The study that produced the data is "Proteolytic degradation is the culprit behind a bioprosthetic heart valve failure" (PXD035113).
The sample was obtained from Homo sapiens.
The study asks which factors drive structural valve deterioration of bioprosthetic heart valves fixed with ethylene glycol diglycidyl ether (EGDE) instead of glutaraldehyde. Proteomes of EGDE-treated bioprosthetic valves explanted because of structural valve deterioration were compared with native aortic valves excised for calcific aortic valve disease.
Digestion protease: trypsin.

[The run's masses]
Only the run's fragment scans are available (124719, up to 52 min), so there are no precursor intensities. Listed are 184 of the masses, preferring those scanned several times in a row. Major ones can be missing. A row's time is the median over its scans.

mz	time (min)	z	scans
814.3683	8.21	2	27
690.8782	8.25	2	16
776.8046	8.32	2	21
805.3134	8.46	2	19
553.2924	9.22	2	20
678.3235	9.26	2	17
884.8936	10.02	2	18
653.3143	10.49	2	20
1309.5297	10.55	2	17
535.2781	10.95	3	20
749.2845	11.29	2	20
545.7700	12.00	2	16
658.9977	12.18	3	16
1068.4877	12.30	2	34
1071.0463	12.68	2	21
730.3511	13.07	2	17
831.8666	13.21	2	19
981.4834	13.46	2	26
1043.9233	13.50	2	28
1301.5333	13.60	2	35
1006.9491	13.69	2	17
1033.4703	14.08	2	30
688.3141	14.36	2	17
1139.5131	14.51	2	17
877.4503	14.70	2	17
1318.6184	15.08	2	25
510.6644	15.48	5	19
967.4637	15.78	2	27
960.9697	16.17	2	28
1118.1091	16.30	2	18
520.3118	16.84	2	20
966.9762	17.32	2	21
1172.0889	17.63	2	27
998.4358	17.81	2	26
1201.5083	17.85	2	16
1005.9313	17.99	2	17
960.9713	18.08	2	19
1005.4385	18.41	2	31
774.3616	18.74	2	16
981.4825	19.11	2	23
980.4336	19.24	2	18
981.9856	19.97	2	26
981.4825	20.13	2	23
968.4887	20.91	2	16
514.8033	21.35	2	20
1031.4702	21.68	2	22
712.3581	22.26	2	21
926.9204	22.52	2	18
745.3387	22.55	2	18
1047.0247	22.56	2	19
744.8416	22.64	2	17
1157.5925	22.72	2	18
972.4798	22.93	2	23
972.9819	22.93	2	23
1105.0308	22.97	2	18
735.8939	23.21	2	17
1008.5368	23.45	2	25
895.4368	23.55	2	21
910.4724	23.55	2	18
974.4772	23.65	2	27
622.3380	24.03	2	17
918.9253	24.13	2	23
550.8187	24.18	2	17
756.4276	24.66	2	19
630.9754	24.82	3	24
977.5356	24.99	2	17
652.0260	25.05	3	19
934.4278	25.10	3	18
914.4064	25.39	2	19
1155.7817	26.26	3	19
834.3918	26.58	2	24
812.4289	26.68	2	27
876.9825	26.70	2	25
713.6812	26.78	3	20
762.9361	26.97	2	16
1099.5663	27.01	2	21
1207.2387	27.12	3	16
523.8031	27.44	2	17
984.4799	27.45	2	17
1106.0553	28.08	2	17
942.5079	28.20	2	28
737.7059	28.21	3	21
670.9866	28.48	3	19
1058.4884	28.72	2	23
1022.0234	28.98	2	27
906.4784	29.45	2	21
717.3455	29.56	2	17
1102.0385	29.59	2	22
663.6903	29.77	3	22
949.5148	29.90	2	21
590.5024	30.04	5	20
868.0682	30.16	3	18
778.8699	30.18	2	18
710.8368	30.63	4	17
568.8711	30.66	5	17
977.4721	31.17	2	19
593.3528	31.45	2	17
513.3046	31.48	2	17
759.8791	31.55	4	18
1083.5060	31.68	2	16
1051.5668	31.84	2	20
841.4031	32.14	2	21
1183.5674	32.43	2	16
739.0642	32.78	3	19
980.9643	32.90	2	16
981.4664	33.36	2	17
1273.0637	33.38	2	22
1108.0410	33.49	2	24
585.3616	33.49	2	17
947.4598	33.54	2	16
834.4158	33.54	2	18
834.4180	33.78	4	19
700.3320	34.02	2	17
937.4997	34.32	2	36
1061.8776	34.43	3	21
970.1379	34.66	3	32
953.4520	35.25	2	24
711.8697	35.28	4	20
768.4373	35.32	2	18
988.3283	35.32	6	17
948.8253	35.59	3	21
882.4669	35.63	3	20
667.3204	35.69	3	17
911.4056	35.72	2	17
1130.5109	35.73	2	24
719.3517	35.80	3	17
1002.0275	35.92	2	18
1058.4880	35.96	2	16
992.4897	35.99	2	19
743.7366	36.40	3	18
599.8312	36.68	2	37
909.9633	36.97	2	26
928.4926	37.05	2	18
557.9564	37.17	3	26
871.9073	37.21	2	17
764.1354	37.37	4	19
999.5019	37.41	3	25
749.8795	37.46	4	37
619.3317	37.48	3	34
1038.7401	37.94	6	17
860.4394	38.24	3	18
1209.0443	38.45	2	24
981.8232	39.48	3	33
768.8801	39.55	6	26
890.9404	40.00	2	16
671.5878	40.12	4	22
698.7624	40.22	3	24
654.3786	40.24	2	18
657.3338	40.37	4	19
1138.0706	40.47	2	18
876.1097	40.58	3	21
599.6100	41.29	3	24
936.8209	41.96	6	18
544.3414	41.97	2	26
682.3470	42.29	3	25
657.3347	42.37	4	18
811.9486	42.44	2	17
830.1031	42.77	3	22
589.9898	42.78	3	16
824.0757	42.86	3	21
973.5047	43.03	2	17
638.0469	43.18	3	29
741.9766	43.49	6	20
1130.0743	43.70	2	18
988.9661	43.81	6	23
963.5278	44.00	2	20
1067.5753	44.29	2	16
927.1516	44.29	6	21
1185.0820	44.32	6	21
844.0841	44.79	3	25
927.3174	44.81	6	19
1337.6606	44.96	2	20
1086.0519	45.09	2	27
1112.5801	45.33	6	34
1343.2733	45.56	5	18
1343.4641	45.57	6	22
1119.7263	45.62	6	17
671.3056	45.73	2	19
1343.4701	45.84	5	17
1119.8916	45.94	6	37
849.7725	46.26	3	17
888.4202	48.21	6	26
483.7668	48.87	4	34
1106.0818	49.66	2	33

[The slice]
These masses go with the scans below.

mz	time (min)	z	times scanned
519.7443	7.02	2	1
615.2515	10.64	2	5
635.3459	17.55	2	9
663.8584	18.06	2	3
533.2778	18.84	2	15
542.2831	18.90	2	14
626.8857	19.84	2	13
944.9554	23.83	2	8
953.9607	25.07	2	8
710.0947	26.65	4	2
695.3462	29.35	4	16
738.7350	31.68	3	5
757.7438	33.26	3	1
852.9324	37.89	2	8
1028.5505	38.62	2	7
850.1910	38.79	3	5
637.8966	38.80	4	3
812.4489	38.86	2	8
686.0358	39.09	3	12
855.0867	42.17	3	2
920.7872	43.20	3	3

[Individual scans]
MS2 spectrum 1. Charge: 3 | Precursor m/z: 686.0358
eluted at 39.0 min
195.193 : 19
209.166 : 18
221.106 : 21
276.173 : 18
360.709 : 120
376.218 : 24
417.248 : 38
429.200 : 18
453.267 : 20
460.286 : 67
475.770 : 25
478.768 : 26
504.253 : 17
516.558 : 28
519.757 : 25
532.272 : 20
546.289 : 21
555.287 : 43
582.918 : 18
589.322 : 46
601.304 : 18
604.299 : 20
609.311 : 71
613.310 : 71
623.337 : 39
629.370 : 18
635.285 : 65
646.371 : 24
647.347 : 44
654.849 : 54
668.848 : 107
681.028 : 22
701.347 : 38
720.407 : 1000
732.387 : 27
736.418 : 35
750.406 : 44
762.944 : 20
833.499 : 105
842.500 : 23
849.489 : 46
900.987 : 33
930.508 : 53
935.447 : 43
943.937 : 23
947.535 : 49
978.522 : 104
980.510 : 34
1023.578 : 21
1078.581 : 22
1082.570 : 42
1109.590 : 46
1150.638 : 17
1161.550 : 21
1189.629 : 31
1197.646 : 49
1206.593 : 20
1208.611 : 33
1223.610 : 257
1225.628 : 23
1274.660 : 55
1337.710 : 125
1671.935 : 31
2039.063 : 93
Possible sequences:
1. VFKDVFLEMNIPYSVVR	highly likely
Annotation: {"FK internal": 276.173, "y6(2+)": 360.709, "y7(2+)": 417.248, "y4": 460.286, "b9-H2O(2+)": 546.289, "b9(2+)": 555.287, "y10(2+)": 604.299, "b11(2+)": 668.848, "y6": 720.407, "y7": 833.499, "b7": 849.489, "y8-NH3": 930.508, "y8": 947.535, "b8": 978.522, "y9": 1078.581, "b9": 1109.590, "b10-NH3": 1206.593, "b10": 1223.610}

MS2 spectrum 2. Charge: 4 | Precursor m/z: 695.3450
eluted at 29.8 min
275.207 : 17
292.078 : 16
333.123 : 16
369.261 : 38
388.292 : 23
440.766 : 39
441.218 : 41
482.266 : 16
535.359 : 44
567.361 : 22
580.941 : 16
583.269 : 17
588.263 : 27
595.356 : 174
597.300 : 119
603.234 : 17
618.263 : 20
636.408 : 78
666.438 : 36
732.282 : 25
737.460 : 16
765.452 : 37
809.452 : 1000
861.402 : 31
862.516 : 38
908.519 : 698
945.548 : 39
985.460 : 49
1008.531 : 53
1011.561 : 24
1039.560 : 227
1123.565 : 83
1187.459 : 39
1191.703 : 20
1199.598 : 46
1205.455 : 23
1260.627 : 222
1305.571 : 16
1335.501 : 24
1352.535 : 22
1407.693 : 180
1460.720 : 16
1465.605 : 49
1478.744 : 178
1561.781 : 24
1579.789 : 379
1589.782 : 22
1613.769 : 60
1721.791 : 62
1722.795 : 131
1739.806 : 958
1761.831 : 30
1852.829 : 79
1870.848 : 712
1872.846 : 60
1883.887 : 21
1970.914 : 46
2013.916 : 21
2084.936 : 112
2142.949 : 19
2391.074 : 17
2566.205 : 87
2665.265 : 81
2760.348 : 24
Possible sequences:
1. LVRPEVDVMC[Carbamidomethyl]TAFHDNEETFLKK	almost certain
Annotation: {"y2": 275.207, "MC[Carbamidomethyl] internal": 292.078, "C[Carbamidomethyl]TA internal": 333.123, "b3": 369.261, "y3": 388.292, "y4": 535.359, "a5": 567.361, "b5": 595.356, "y5": 636.408, "y6": 765.452, "b7": 809.452, "y14-H2O(2+)": 861.402, "b8": 908.519, "y16(2+)": 985.460, "y8": 1008.531, "a9": 1011.561, "b9": 1039.560, "y9": 1123.565, "b10": 1199.598, "y10": 1260.627, "y11": 1407.693, "y12-H2O": 1460.720, "y13": 1579.789, "y14-H2O": 1721.791, "y14-NH3": 1722.795, "y14": 1739.806, "y15-H2O": 1852.829, "y15": 1870.848, "b17": 2013.916, "y17": 2084.936, "b18": 2142.949, "b20": 2391.074, "y21": 2566.205, "y22": 2665.265}

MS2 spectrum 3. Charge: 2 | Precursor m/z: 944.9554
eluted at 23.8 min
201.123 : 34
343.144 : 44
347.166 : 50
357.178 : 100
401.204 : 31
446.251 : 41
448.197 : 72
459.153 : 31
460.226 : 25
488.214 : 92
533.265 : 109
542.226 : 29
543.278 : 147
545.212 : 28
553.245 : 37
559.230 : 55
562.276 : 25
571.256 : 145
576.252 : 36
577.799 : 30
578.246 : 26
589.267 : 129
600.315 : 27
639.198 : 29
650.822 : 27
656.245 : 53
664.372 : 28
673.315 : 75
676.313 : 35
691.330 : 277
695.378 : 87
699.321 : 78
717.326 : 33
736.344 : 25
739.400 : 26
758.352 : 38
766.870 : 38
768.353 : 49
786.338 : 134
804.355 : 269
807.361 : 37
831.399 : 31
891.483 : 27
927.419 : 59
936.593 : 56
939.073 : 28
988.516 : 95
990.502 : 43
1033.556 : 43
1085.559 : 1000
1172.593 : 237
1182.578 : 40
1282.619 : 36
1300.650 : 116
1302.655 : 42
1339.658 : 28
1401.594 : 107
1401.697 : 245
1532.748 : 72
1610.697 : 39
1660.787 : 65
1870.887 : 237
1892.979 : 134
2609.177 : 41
Possible sequences: unassigned

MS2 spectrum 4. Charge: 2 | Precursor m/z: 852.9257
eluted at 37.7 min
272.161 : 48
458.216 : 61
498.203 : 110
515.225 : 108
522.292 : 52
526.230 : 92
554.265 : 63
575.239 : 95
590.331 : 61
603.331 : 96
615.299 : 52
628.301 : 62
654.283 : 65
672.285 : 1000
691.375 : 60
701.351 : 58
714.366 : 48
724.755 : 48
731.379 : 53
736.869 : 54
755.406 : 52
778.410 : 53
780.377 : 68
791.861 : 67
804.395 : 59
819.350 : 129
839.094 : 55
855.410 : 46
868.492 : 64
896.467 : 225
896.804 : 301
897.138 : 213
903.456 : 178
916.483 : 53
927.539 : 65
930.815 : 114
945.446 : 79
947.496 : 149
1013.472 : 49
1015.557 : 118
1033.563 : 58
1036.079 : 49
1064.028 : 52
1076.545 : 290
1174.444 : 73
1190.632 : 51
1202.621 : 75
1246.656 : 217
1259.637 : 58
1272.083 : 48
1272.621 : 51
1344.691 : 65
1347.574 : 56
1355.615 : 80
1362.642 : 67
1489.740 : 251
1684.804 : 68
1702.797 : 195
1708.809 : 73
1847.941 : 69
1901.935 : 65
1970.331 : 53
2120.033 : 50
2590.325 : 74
Possible sequences:
1. TVAAPSVFIFPPSDEQ	highly likely
Annotation: {"b3": 272.161, "y5": 575.239, "y6-H2O": 654.283, "y6": 672.285, "b8-H2O": 755.406, "y7": 819.350, "b9-H2O": 868.492, "b10-H2O": 1015.557, "b10": 1033.563, "y12": 1362.642}

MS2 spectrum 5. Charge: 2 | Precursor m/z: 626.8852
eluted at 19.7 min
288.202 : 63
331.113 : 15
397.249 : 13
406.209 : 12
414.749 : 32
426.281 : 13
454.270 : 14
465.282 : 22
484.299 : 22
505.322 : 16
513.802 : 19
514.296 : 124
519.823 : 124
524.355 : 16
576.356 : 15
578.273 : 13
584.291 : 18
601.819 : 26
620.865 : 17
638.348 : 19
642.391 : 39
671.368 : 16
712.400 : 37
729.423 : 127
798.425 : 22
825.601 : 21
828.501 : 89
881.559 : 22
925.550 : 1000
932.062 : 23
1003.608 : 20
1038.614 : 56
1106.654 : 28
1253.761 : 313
Possible sequences:
1. TLLPVSKPEIR	almost certain
Annotation: {"y2": 288.202, "y7(2+)": 414.749, "y8-H2O(2+)": 454.270, "y4": 514.296, "y9(2+)": 519.823, "y10(2+)": 576.356, "PVSKPE internal": 638.348, "y5": 642.391, "y6-NH3": 712.400, "y6": 729.423, "y7": 828.501, "y8": 925.550, "y9": 1038.614}

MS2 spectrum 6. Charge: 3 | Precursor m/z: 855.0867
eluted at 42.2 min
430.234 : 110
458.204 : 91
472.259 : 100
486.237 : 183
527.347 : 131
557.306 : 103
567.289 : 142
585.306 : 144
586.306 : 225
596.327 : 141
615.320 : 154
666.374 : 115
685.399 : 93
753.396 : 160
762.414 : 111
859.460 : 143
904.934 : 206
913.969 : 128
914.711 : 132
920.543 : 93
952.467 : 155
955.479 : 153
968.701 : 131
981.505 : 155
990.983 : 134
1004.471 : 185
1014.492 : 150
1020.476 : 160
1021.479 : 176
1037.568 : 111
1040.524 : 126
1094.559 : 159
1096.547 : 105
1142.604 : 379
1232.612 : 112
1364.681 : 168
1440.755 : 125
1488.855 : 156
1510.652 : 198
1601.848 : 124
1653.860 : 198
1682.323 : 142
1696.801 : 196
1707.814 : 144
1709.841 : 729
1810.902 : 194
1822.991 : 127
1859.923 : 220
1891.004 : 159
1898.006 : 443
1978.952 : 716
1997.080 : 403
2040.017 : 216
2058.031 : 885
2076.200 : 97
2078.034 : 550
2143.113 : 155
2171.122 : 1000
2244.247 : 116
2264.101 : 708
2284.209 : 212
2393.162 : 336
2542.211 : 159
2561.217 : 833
Possible sequences:
1. GLEWVAVIWYDGSNKYYADSVK	about even
Annotation: {"y4-H2O": 430.234, "b4": 486.237, "b5-H2O": 567.289, "b5": 585.306, "y15(2+)": 904.934, "b17-NH3(2+)": 1014.492, "y17": 1978.952, "y18": 2078.034, "y19": 2264.101, "y20": 2393.162}

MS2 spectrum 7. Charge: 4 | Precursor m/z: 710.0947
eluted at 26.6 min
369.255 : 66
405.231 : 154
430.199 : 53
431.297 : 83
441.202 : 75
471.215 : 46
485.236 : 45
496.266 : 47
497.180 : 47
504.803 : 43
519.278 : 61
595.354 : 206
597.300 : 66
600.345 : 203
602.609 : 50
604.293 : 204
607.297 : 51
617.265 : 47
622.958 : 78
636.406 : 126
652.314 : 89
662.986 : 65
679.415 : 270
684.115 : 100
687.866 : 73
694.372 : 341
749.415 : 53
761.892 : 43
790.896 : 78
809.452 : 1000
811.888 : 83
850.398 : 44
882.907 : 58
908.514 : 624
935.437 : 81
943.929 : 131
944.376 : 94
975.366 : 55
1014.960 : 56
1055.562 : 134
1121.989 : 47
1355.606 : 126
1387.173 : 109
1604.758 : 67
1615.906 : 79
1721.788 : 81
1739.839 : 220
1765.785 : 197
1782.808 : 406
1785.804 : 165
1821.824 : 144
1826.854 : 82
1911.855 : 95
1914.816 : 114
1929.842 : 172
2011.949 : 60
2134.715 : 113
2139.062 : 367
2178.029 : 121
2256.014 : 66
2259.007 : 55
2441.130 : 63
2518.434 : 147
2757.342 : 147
Possible sequences:
1. LVRPEVDVM[Oxidation]C[Carbamidomethyl]TAFHDNEETFLK[Carbamyl]K	less likely
Annotation: {"b3": 369.255, "b7(2+)": 405.231, "y3": 431.297, "b9-H2O(2+)": 519.278, "b5": 595.354, "y10(2+)": 652.314, "y5": 679.415, "b7": 809.452, "y13(2+)": 811.888, "y14-H2O(2+)": 882.907, "b8": 908.514, "y16(2+)": 1014.960, "b9": 1055.562, "y18(2+)": 1121.989, "y13-H2O": 1604.758, "y14-NH3": 1765.785, "y14": 1782.808, "y15-H2O": 1911.855, "y15": 1929.842}

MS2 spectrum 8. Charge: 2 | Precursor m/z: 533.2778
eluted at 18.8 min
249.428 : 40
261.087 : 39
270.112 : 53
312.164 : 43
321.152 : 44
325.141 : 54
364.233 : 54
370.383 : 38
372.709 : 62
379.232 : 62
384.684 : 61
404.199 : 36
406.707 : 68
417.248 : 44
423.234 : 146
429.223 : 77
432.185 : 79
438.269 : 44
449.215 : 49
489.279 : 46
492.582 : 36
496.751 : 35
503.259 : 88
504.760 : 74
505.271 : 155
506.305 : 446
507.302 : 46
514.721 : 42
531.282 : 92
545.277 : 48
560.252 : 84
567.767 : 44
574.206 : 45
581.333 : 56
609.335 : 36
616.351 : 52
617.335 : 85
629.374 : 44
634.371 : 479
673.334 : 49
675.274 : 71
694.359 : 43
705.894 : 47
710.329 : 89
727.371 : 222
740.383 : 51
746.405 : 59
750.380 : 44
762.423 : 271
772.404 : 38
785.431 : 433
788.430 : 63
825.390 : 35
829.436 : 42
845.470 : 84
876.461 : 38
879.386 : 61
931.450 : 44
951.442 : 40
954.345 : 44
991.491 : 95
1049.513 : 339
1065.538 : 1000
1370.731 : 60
Possible sequences:
1. GYT[Dehydrated]QQLAFR	highly likely
Annotation: {"y7(2+)": 423.234, "b4": 432.185, "y4-NH3": 489.279, "y8(2+)": 504.760, "y4": 506.305, "b5": 560.252, "y5-NH3": 617.335, "y5": 634.371, "b6": 673.334, "y6": 762.423, "y7": 845.470, "y8-NH3": 991.491, "parent": 1065.538}

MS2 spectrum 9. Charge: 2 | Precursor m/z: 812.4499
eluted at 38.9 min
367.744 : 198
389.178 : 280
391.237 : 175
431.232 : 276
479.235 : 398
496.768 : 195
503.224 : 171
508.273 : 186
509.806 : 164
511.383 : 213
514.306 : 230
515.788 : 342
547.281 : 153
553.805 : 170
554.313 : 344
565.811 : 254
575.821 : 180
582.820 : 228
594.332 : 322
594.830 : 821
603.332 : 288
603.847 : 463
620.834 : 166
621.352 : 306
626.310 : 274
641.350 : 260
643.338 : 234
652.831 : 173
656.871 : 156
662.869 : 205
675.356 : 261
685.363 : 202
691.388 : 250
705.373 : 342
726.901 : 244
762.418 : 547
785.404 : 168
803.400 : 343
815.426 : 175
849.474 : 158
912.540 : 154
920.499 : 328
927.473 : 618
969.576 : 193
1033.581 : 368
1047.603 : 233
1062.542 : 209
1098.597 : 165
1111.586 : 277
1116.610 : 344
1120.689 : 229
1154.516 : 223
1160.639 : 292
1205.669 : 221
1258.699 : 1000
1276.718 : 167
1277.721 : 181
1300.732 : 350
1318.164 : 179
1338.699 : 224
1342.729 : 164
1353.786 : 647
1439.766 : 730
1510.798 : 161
Possible sequences: no confident match

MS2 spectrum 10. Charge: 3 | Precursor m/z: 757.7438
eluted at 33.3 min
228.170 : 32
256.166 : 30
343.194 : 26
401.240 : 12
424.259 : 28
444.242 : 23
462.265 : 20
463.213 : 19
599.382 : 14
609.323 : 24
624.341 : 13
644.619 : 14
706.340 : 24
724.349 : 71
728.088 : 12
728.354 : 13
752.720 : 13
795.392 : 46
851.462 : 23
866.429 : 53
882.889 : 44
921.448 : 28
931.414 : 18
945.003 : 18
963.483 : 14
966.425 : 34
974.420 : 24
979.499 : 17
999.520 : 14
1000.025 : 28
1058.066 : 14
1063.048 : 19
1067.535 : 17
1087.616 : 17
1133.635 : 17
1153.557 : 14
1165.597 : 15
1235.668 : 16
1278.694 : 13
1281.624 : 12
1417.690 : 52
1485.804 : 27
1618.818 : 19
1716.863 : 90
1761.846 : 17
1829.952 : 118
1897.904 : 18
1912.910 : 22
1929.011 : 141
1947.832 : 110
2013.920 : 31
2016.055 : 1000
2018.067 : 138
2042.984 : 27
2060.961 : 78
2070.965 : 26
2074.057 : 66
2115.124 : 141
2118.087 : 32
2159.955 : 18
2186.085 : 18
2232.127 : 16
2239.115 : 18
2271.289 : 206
Possible sequences:
1. [Carbamidomethyl]-VVSVLTVVHQDWLNGKEYK	highly likely
Annotation: {"a2": 228.170, "b2": 256.166, "b3": 343.194, "SVLT internal": 401.240, "b4-H2O": 424.259, "b11-NH3(2+)": 609.323, "y5": 624.341, "y7": 851.462, "y17-H2O(2+)": 999.520, "y17-NH3(2+)": 1000.025, "y18(2+)": 1058.066, "b18(2+)": 1063.048, "y11": 1417.690, "y14": 1716.863, "y15": 1829.952, "y16": 1929.011, "y17": 2016.055, "y18": 2115.124}

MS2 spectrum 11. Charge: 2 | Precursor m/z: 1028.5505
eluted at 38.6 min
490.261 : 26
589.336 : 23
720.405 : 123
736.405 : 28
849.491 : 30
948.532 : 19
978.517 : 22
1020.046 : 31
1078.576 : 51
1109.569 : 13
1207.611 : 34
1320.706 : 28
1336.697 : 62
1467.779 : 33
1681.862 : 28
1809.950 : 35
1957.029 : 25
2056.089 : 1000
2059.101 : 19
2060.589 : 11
Same neutral mass as scan 1, in a different charge state and at about the same time. Recurring here: scan 1's b7, b8, b9, y6 and y9.
Possible sequences:
1. VFKDVFLEMNIPYSVVR	almost certain
Annotation: {"b4": 490.261, "b5": 589.336, "y6": 720.405, "b6": 736.405, "b7": 849.491, "b8": 978.517, "parent-NH3(2+)": 1020.046, "y9": 1078.576, "b9": 1109.569, "y10": 1207.611, "y11": 1320.706, "b11": 1336.697, "y12": 1467.779, "y14": 1681.862, "y15": 1809.950, "y16": 1957.029, "parent": 2056.089}

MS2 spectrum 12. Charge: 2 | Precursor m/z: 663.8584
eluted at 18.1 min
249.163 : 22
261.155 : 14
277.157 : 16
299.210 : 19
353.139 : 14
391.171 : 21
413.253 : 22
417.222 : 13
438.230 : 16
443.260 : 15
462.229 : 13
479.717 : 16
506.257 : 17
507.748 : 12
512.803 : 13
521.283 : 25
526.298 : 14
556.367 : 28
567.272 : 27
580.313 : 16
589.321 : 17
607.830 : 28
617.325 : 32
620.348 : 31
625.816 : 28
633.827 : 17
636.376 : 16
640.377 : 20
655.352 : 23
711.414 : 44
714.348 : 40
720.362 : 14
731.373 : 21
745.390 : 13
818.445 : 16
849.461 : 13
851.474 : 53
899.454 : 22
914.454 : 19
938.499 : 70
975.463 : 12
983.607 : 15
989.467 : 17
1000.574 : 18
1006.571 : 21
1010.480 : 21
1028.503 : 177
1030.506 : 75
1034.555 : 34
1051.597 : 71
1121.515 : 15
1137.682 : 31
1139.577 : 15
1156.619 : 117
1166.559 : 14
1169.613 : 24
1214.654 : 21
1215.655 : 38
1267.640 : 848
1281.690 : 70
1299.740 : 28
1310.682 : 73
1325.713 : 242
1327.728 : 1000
Possible sequences:
1. [Carbamidomethyl]-LKNSLFEYQK	less likely
Annotation: {"b2": 299.210, "b3": 413.253, "y3": 438.230, "y4": 567.272, "parent-NH3(2+)": 655.352, "y5": 714.348, "y7": 914.454, "y8-H2O": 1010.480, "y8": 1028.503, "y9-NH3": 1139.577, "y9": 1156.619}

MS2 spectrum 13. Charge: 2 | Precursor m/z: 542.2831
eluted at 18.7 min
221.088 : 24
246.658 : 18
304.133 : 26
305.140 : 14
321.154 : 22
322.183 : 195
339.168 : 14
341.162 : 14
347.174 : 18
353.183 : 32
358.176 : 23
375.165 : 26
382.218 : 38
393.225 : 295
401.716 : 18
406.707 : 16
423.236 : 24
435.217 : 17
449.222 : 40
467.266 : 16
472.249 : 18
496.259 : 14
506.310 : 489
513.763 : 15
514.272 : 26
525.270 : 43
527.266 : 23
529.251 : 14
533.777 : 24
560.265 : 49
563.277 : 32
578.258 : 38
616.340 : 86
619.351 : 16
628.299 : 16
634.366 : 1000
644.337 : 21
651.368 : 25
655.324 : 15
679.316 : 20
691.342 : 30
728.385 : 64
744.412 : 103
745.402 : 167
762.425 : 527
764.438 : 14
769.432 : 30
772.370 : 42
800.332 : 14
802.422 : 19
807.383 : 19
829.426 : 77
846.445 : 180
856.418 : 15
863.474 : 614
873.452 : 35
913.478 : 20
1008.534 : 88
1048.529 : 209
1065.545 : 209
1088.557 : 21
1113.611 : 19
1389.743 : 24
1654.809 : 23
Compared with scan 8, the neutral mass is about 18.01 Da heavier. Shared peaks include that scan's y4, y5 and y6. Moved by the same mass: scan 8's b5 to 578.258, b6 to 691.342, y7 to 863.474.
Possible sequences:
1. GYTQQLAFR	almost certain
Annotation: {"b3-H2O": 304.133, "y2": 322.183, "y3": 393.225, "y7-H2O(2+)": 423.236, "y4": 506.310, "b5": 578.258, "y5": 634.366, "b6": 691.342, "y6-NH3": 745.402, "y6": 762.425, "y7-NH3": 846.445, "y7": 863.474, "y8-H2O": 1008.534}

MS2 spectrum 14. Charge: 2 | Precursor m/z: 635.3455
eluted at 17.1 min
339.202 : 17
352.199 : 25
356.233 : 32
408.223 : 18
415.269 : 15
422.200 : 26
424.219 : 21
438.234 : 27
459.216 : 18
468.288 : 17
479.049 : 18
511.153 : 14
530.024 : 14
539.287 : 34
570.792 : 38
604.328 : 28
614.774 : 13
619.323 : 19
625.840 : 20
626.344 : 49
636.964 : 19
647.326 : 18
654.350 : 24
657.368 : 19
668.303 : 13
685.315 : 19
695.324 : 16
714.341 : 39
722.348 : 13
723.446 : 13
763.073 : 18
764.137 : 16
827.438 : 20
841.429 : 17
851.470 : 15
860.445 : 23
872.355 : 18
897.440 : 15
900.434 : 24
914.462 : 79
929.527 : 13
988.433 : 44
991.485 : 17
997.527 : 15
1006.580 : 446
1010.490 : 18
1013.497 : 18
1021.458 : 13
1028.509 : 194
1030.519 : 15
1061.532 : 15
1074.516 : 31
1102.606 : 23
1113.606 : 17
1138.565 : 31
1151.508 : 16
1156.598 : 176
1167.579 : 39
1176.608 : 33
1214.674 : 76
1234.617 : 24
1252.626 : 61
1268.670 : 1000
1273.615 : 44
Possible sequences:
1. LKNSLFEYQK	almost certain
Annotation: {"b3-NH3": 339.202, "b3": 356.233, "b7-NH3(2+)": 408.223, "y3": 438.234, "parent-H2O(2+)": 626.344, "y5": 714.341, "y6": 827.438, "y7-NH3": 897.440, "y7": 914.462, "y8-H2O": 1010.490, "y8": 1028.509, "y9": 1156.598}

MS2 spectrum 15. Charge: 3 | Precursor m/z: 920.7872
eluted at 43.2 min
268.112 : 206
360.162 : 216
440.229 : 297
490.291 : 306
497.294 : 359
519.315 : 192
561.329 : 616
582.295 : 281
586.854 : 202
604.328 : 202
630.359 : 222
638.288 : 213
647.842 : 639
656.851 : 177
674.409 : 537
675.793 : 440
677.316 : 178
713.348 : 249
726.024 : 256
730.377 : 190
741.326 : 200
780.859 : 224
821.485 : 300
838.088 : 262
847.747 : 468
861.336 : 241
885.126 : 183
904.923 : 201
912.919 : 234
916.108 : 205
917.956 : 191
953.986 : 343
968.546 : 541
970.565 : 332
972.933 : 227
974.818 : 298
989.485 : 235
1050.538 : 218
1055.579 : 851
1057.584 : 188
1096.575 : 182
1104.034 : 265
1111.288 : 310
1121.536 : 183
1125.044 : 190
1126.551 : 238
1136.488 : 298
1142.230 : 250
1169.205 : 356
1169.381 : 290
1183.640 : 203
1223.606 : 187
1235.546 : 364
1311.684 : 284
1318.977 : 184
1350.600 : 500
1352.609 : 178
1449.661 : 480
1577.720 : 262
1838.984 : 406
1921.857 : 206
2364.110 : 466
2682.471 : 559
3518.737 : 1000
Possible sequences:
1. DVYLLHESYDDVQQSFFLAETLK	almost certain
Annotation: {"b3-H2O": 360.162, "y4": 490.291, "y5": 561.329, "b5": 604.328, "y11-NH3(2+)": 647.842, "y6": 674.409, "b11(2+)": 675.793, "b13-NH3(2+)": 780.859, "y7": 821.485, "y8": 968.546, "y9": 1055.579, "y19-H2O(2+)": 1126.551, "y10": 1183.640, "b10": 1235.546, "y11": 1311.684, "b11": 1350.600, "b12": 1449.661, "b13": 1577.720, "b16-H2O": 1921.857}

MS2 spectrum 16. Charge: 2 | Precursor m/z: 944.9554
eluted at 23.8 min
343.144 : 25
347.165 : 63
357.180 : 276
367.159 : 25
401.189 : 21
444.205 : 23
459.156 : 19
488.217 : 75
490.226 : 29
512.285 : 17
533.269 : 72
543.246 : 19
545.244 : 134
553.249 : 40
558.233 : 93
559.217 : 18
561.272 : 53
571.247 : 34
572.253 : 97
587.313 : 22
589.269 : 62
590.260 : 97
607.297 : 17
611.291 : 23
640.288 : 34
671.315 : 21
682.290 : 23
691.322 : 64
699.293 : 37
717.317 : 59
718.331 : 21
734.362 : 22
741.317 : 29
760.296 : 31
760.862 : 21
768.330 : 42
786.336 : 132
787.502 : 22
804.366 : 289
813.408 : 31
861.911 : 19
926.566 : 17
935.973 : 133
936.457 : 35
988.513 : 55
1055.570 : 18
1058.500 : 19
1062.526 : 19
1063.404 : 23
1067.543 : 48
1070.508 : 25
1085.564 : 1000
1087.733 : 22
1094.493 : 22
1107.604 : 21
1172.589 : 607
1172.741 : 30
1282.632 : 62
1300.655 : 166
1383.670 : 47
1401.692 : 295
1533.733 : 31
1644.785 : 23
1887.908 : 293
Possible sequences:
1. DIQMTQT[Dehydrated]PSSLSASLGDR	less likely
2. DIQMTQTPSSLSAS[Dehydrated]LGDR	less likely
3. DIQMTQTPSSLS[Dehydrated]ASLGDR	less likely
4. DIQMTQTPS[Dehydrated]SLSASLGDR	less likely
Positional isomers that this scan does not fully resolve.
Annotation for the leading candidate: {"y3": 347.165, "b3": 357.180, "b4": 488.217, "a5": 561.272, "b5-H2O": 571.247, "b5": 589.269, "b6": 717.317, "parent-NH3(2+)": 936.457, "y12": 1172.589, "y13-H2O": 1282.632, "y13": 1300.655, "y14-H2O": 1383.670, "y14": 1401.692}

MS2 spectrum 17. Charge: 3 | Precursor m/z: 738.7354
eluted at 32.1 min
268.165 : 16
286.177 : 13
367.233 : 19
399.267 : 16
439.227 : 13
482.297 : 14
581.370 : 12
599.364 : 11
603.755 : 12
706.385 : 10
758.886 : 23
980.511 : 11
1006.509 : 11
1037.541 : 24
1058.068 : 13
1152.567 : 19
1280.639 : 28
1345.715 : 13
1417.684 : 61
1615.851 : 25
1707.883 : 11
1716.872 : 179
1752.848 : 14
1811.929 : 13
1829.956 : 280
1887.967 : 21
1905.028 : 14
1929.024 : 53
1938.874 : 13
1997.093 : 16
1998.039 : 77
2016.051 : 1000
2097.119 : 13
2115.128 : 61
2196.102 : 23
Against scan 10, the neutral mass is about 57.03 Da lighter. Recurring here: that scan's y11, y14, y15, y16, y17, y18 and y18(2+). Shifted by that mass: scan 10's b3 to 286.177.
Possible sequences:
1. VVSVLTVVHQDWLNGKEYK	almost certain
Annotation: {"b3-H2O": 268.165, "b3": 286.177, "b4-H2O": 367.233, "y3": 439.227, "b6-H2O": 581.370, "y12(2+)": 758.886, "y8": 1037.541, "y18(2+)": 1058.068, "y9": 1152.567, "y10": 1280.639, "b12-H2O": 1345.715, "y11": 1417.684, "y13": 1615.851, "y14": 1716.872, "y15-H2O": 1811.929, "y15": 1829.956, "b17": 1905.028, "y16": 1929.024, "y17-H2O": 1998.039, "y17": 2016.051, "y18-H2O": 2097.119, "y18": 2115.128}

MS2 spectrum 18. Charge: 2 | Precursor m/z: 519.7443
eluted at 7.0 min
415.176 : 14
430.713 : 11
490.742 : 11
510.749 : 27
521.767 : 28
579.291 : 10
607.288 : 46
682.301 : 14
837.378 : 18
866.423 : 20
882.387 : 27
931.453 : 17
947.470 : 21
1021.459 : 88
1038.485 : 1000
Possible sequences:
1. RAEYSPC[Carbamidomethyl]R	highly likely
Annotation: {"y3-NH3": 415.176, "a5": 579.291, "b5": 607.288, "y5": 682.301, "y7": 882.387, "parent": 1038.485}

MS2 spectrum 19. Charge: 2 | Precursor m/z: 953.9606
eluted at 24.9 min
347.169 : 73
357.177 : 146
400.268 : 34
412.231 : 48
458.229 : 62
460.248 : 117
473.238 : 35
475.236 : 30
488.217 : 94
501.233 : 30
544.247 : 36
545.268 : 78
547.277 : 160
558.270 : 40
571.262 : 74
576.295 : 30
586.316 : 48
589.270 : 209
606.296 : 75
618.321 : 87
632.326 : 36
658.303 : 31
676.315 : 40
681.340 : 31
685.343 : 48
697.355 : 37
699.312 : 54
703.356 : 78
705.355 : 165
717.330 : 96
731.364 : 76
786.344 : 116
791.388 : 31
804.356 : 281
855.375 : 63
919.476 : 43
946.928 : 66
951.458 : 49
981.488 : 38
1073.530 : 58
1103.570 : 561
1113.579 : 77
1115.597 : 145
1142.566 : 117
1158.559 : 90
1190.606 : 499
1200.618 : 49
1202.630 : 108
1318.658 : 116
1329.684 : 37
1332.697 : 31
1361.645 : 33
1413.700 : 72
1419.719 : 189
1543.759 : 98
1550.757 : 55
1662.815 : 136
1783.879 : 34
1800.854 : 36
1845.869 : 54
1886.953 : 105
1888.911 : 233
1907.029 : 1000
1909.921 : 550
Possible sequences:
1. DIQMTQTPSSLSASLGDR	almost certain
Annotation: {"y3": 347.169, "b3": 357.177, "y4": 460.248, "b4": 488.217, "y5": 547.277, "b5-H2O": 571.262, "b5": 589.270, "y6": 618.321, "b6-H2O": 699.312, "y7": 705.355, "b6": 717.330, "y12": 1190.606, "y13": 1318.658, "y14": 1419.719, "b15-NH3": 1543.759, "y15": 1550.757}

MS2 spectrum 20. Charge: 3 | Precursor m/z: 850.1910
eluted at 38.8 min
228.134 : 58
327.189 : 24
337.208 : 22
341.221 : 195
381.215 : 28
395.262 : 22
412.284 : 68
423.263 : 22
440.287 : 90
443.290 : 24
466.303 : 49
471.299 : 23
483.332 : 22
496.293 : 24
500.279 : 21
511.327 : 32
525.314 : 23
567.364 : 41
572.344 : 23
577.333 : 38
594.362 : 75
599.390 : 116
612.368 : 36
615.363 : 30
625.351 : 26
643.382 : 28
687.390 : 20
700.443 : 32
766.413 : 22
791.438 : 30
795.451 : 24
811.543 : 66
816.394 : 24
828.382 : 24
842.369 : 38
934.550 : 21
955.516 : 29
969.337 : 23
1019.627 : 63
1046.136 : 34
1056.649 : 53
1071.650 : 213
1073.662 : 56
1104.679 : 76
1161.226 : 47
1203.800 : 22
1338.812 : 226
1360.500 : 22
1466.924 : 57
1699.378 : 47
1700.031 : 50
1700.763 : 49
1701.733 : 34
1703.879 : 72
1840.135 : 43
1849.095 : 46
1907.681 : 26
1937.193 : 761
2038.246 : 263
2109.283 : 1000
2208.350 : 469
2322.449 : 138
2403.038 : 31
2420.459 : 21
Possible sequences:
1. LNLVATPLFLKPGIPYPIKVQVK	highly likely
Annotation: {"b2": 228.134, "b3": 341.221, "b4-NH3": 423.263, "b4": 440.287, "PLFL internal": 471.299, "a5": 483.332, "b5": 511.327, "b6-H2O": 594.362, "PLFLK internal": 599.390, "b6": 612.368, "y7": 811.543, "y18(2+)": 1019.627, "y19-H2O(2+)": 1046.136, "y9": 1071.650, "y20(2+)": 1104.679, "y21(2+)": 1161.226, "y12": 1338.812, "y13": 1466.924, "y16": 1840.135, "y17": 1937.193, "y18": 2038.246, "y19": 2109.283, "y20": 2208.350}

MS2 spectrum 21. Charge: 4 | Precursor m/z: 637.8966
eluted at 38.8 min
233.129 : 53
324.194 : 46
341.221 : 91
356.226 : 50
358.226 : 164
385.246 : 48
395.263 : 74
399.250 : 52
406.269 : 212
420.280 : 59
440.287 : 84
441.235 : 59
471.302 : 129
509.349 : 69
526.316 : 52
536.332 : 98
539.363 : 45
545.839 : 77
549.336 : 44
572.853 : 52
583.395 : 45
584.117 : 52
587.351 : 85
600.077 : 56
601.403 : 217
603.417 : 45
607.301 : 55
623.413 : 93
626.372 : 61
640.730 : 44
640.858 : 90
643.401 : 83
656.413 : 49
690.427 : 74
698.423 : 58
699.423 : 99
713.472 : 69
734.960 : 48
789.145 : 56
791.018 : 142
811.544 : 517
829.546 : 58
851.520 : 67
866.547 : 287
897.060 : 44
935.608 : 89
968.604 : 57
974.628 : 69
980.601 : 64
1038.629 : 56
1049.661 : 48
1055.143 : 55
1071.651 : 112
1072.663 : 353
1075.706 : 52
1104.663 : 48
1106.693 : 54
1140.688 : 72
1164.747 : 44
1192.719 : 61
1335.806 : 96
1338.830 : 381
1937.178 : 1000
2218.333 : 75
The same neutral mass as scan 20, at another charge and at about the same time. Shared peaks include scan 20's b3, b4, y7, y9, y12, y17 and y20(2+).
Possible sequences:
1. LNLVATPLFLKPGIPYPIKVQVK	highly likely
Annotation: {"b3-NH3": 324.194, "b3": 341.221, "y3-H2O": 356.226, "LVAT internal": 385.246, "y7(2+)": 406.269, "b4": 440.287, "y9(2+)": 536.332, "y5": 601.403, "PYPIKV internal": 698.423, "y7": 811.544, "b19(2+)": 1038.629, "y19(2+)": 1055.143, "y9": 1071.651, "y20(2+)": 1104.663, "b22-H2O(2+)": 1192.719, "y12": 1338.830, "y17": 1937.178}

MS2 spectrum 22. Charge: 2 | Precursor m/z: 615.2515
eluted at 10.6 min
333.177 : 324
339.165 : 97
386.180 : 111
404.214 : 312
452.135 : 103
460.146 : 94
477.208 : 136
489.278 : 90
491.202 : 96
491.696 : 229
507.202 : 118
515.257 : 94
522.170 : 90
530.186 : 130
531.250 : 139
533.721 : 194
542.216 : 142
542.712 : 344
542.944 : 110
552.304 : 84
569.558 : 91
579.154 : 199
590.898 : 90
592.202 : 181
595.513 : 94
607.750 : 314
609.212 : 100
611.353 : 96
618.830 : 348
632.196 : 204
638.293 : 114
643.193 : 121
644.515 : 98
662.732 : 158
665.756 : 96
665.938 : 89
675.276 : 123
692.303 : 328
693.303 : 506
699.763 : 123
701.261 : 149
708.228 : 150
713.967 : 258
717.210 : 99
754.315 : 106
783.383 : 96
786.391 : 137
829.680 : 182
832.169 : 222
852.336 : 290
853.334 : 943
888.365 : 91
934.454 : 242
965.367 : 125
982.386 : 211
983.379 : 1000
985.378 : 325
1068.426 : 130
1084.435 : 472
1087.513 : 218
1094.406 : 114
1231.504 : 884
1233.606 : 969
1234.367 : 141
Possible sequences:
1. FTEC[Carbamidomethyl]C[Carbamidomethyl]QAADK	more likely than not
Annotation: {"y3": 333.177, "y4": 404.214, "y6-NH3": 675.276, "y6": 692.303, "y7": 852.336}

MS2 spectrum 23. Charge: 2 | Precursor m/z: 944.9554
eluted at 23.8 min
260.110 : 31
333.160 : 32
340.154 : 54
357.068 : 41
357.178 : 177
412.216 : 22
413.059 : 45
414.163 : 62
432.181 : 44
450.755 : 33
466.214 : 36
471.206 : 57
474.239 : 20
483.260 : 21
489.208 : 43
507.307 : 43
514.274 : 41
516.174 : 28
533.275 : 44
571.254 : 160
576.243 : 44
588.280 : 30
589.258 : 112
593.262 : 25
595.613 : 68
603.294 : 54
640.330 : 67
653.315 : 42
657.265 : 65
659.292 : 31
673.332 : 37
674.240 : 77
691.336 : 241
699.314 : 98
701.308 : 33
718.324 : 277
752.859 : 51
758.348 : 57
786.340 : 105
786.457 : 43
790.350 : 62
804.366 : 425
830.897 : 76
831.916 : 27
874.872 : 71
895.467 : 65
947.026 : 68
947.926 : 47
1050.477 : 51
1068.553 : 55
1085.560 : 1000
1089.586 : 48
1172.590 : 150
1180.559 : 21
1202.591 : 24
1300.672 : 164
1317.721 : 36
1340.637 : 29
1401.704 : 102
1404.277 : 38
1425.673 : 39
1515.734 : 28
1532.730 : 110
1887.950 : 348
Possible sequences:
1. DIQMTQTPSSLSAS[Dehydrated]LGDR	less likely
2. DIQMTQTPSSLS[Dehydrated]ASLGDR	less likely
3. DIQMTQTPSSLSASLGD[Dehydrated]R	less likely
Positional isomers that this scan does not fully resolve.
Annotation for the leading candidate: {"b3-NH3": 340.154, "b3": 357.178, "IQMT internal": 474.239, "b5-H2O": 571.254, "b5": 589.258, "b6-H2O": 699.314, "y15-NH3(2+)": 758.348, "y16(2+)": 830.897, "y12": 1172.590, "b11": 1202.591, "y13": 1300.672, "y14": 1401.704, "y15-NH3": 1515.734, "y15": 1532.730}

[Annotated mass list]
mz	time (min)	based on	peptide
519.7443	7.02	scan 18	RAEYSPC[Carbamidomethyl]R
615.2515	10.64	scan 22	FTEC[Carbamidomethyl]C[Carbamidomethyl]QAADK (uncertain)
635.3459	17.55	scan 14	LKNSLFEYQK
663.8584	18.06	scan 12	[Carbamidomethyl]-LKNSLFEYQK (only a guess)
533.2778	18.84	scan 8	GYT[Dehydrated]QQLAFR
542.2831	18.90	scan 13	GYTQQLAFR
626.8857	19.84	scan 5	TLLPVSKPEIR
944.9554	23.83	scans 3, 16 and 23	DIQMTQTPSSLSAS[Dehydrated]LGDR (only a guess)
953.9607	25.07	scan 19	DIQMTQTPSSLSASLGDR
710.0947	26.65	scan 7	LVRPEVDVM[Oxidation]C[Carbamidomethyl]TAFHDNEETFLK[Carbamyl]K (only a guess)
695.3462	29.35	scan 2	LVRPEVDVMC[Carbamidomethyl]TAFHDNEETFLKK
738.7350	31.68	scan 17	VVSVLTVVHQDWLNGKEYK
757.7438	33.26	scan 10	[Carbamidomethyl]-VVSVLTVVHQDWLNGKEYK
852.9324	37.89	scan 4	TVAAPSVFIFPPSDEQ
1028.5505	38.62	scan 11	VFKDVFLEMNIPYSVVR
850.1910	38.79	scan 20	LNLVATPLFLKPGIPYPIKVQVK
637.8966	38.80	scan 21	LNLVATPLFLKPGIPYPIKVQVK
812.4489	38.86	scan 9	unlabelled
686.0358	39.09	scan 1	VFKDVFLEMNIPYSVVR
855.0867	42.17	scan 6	GLEWVAVIWYDGSNKYYADSVK (uncertain)
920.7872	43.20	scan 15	DVYLLHESYDDVQQSFFLAETLK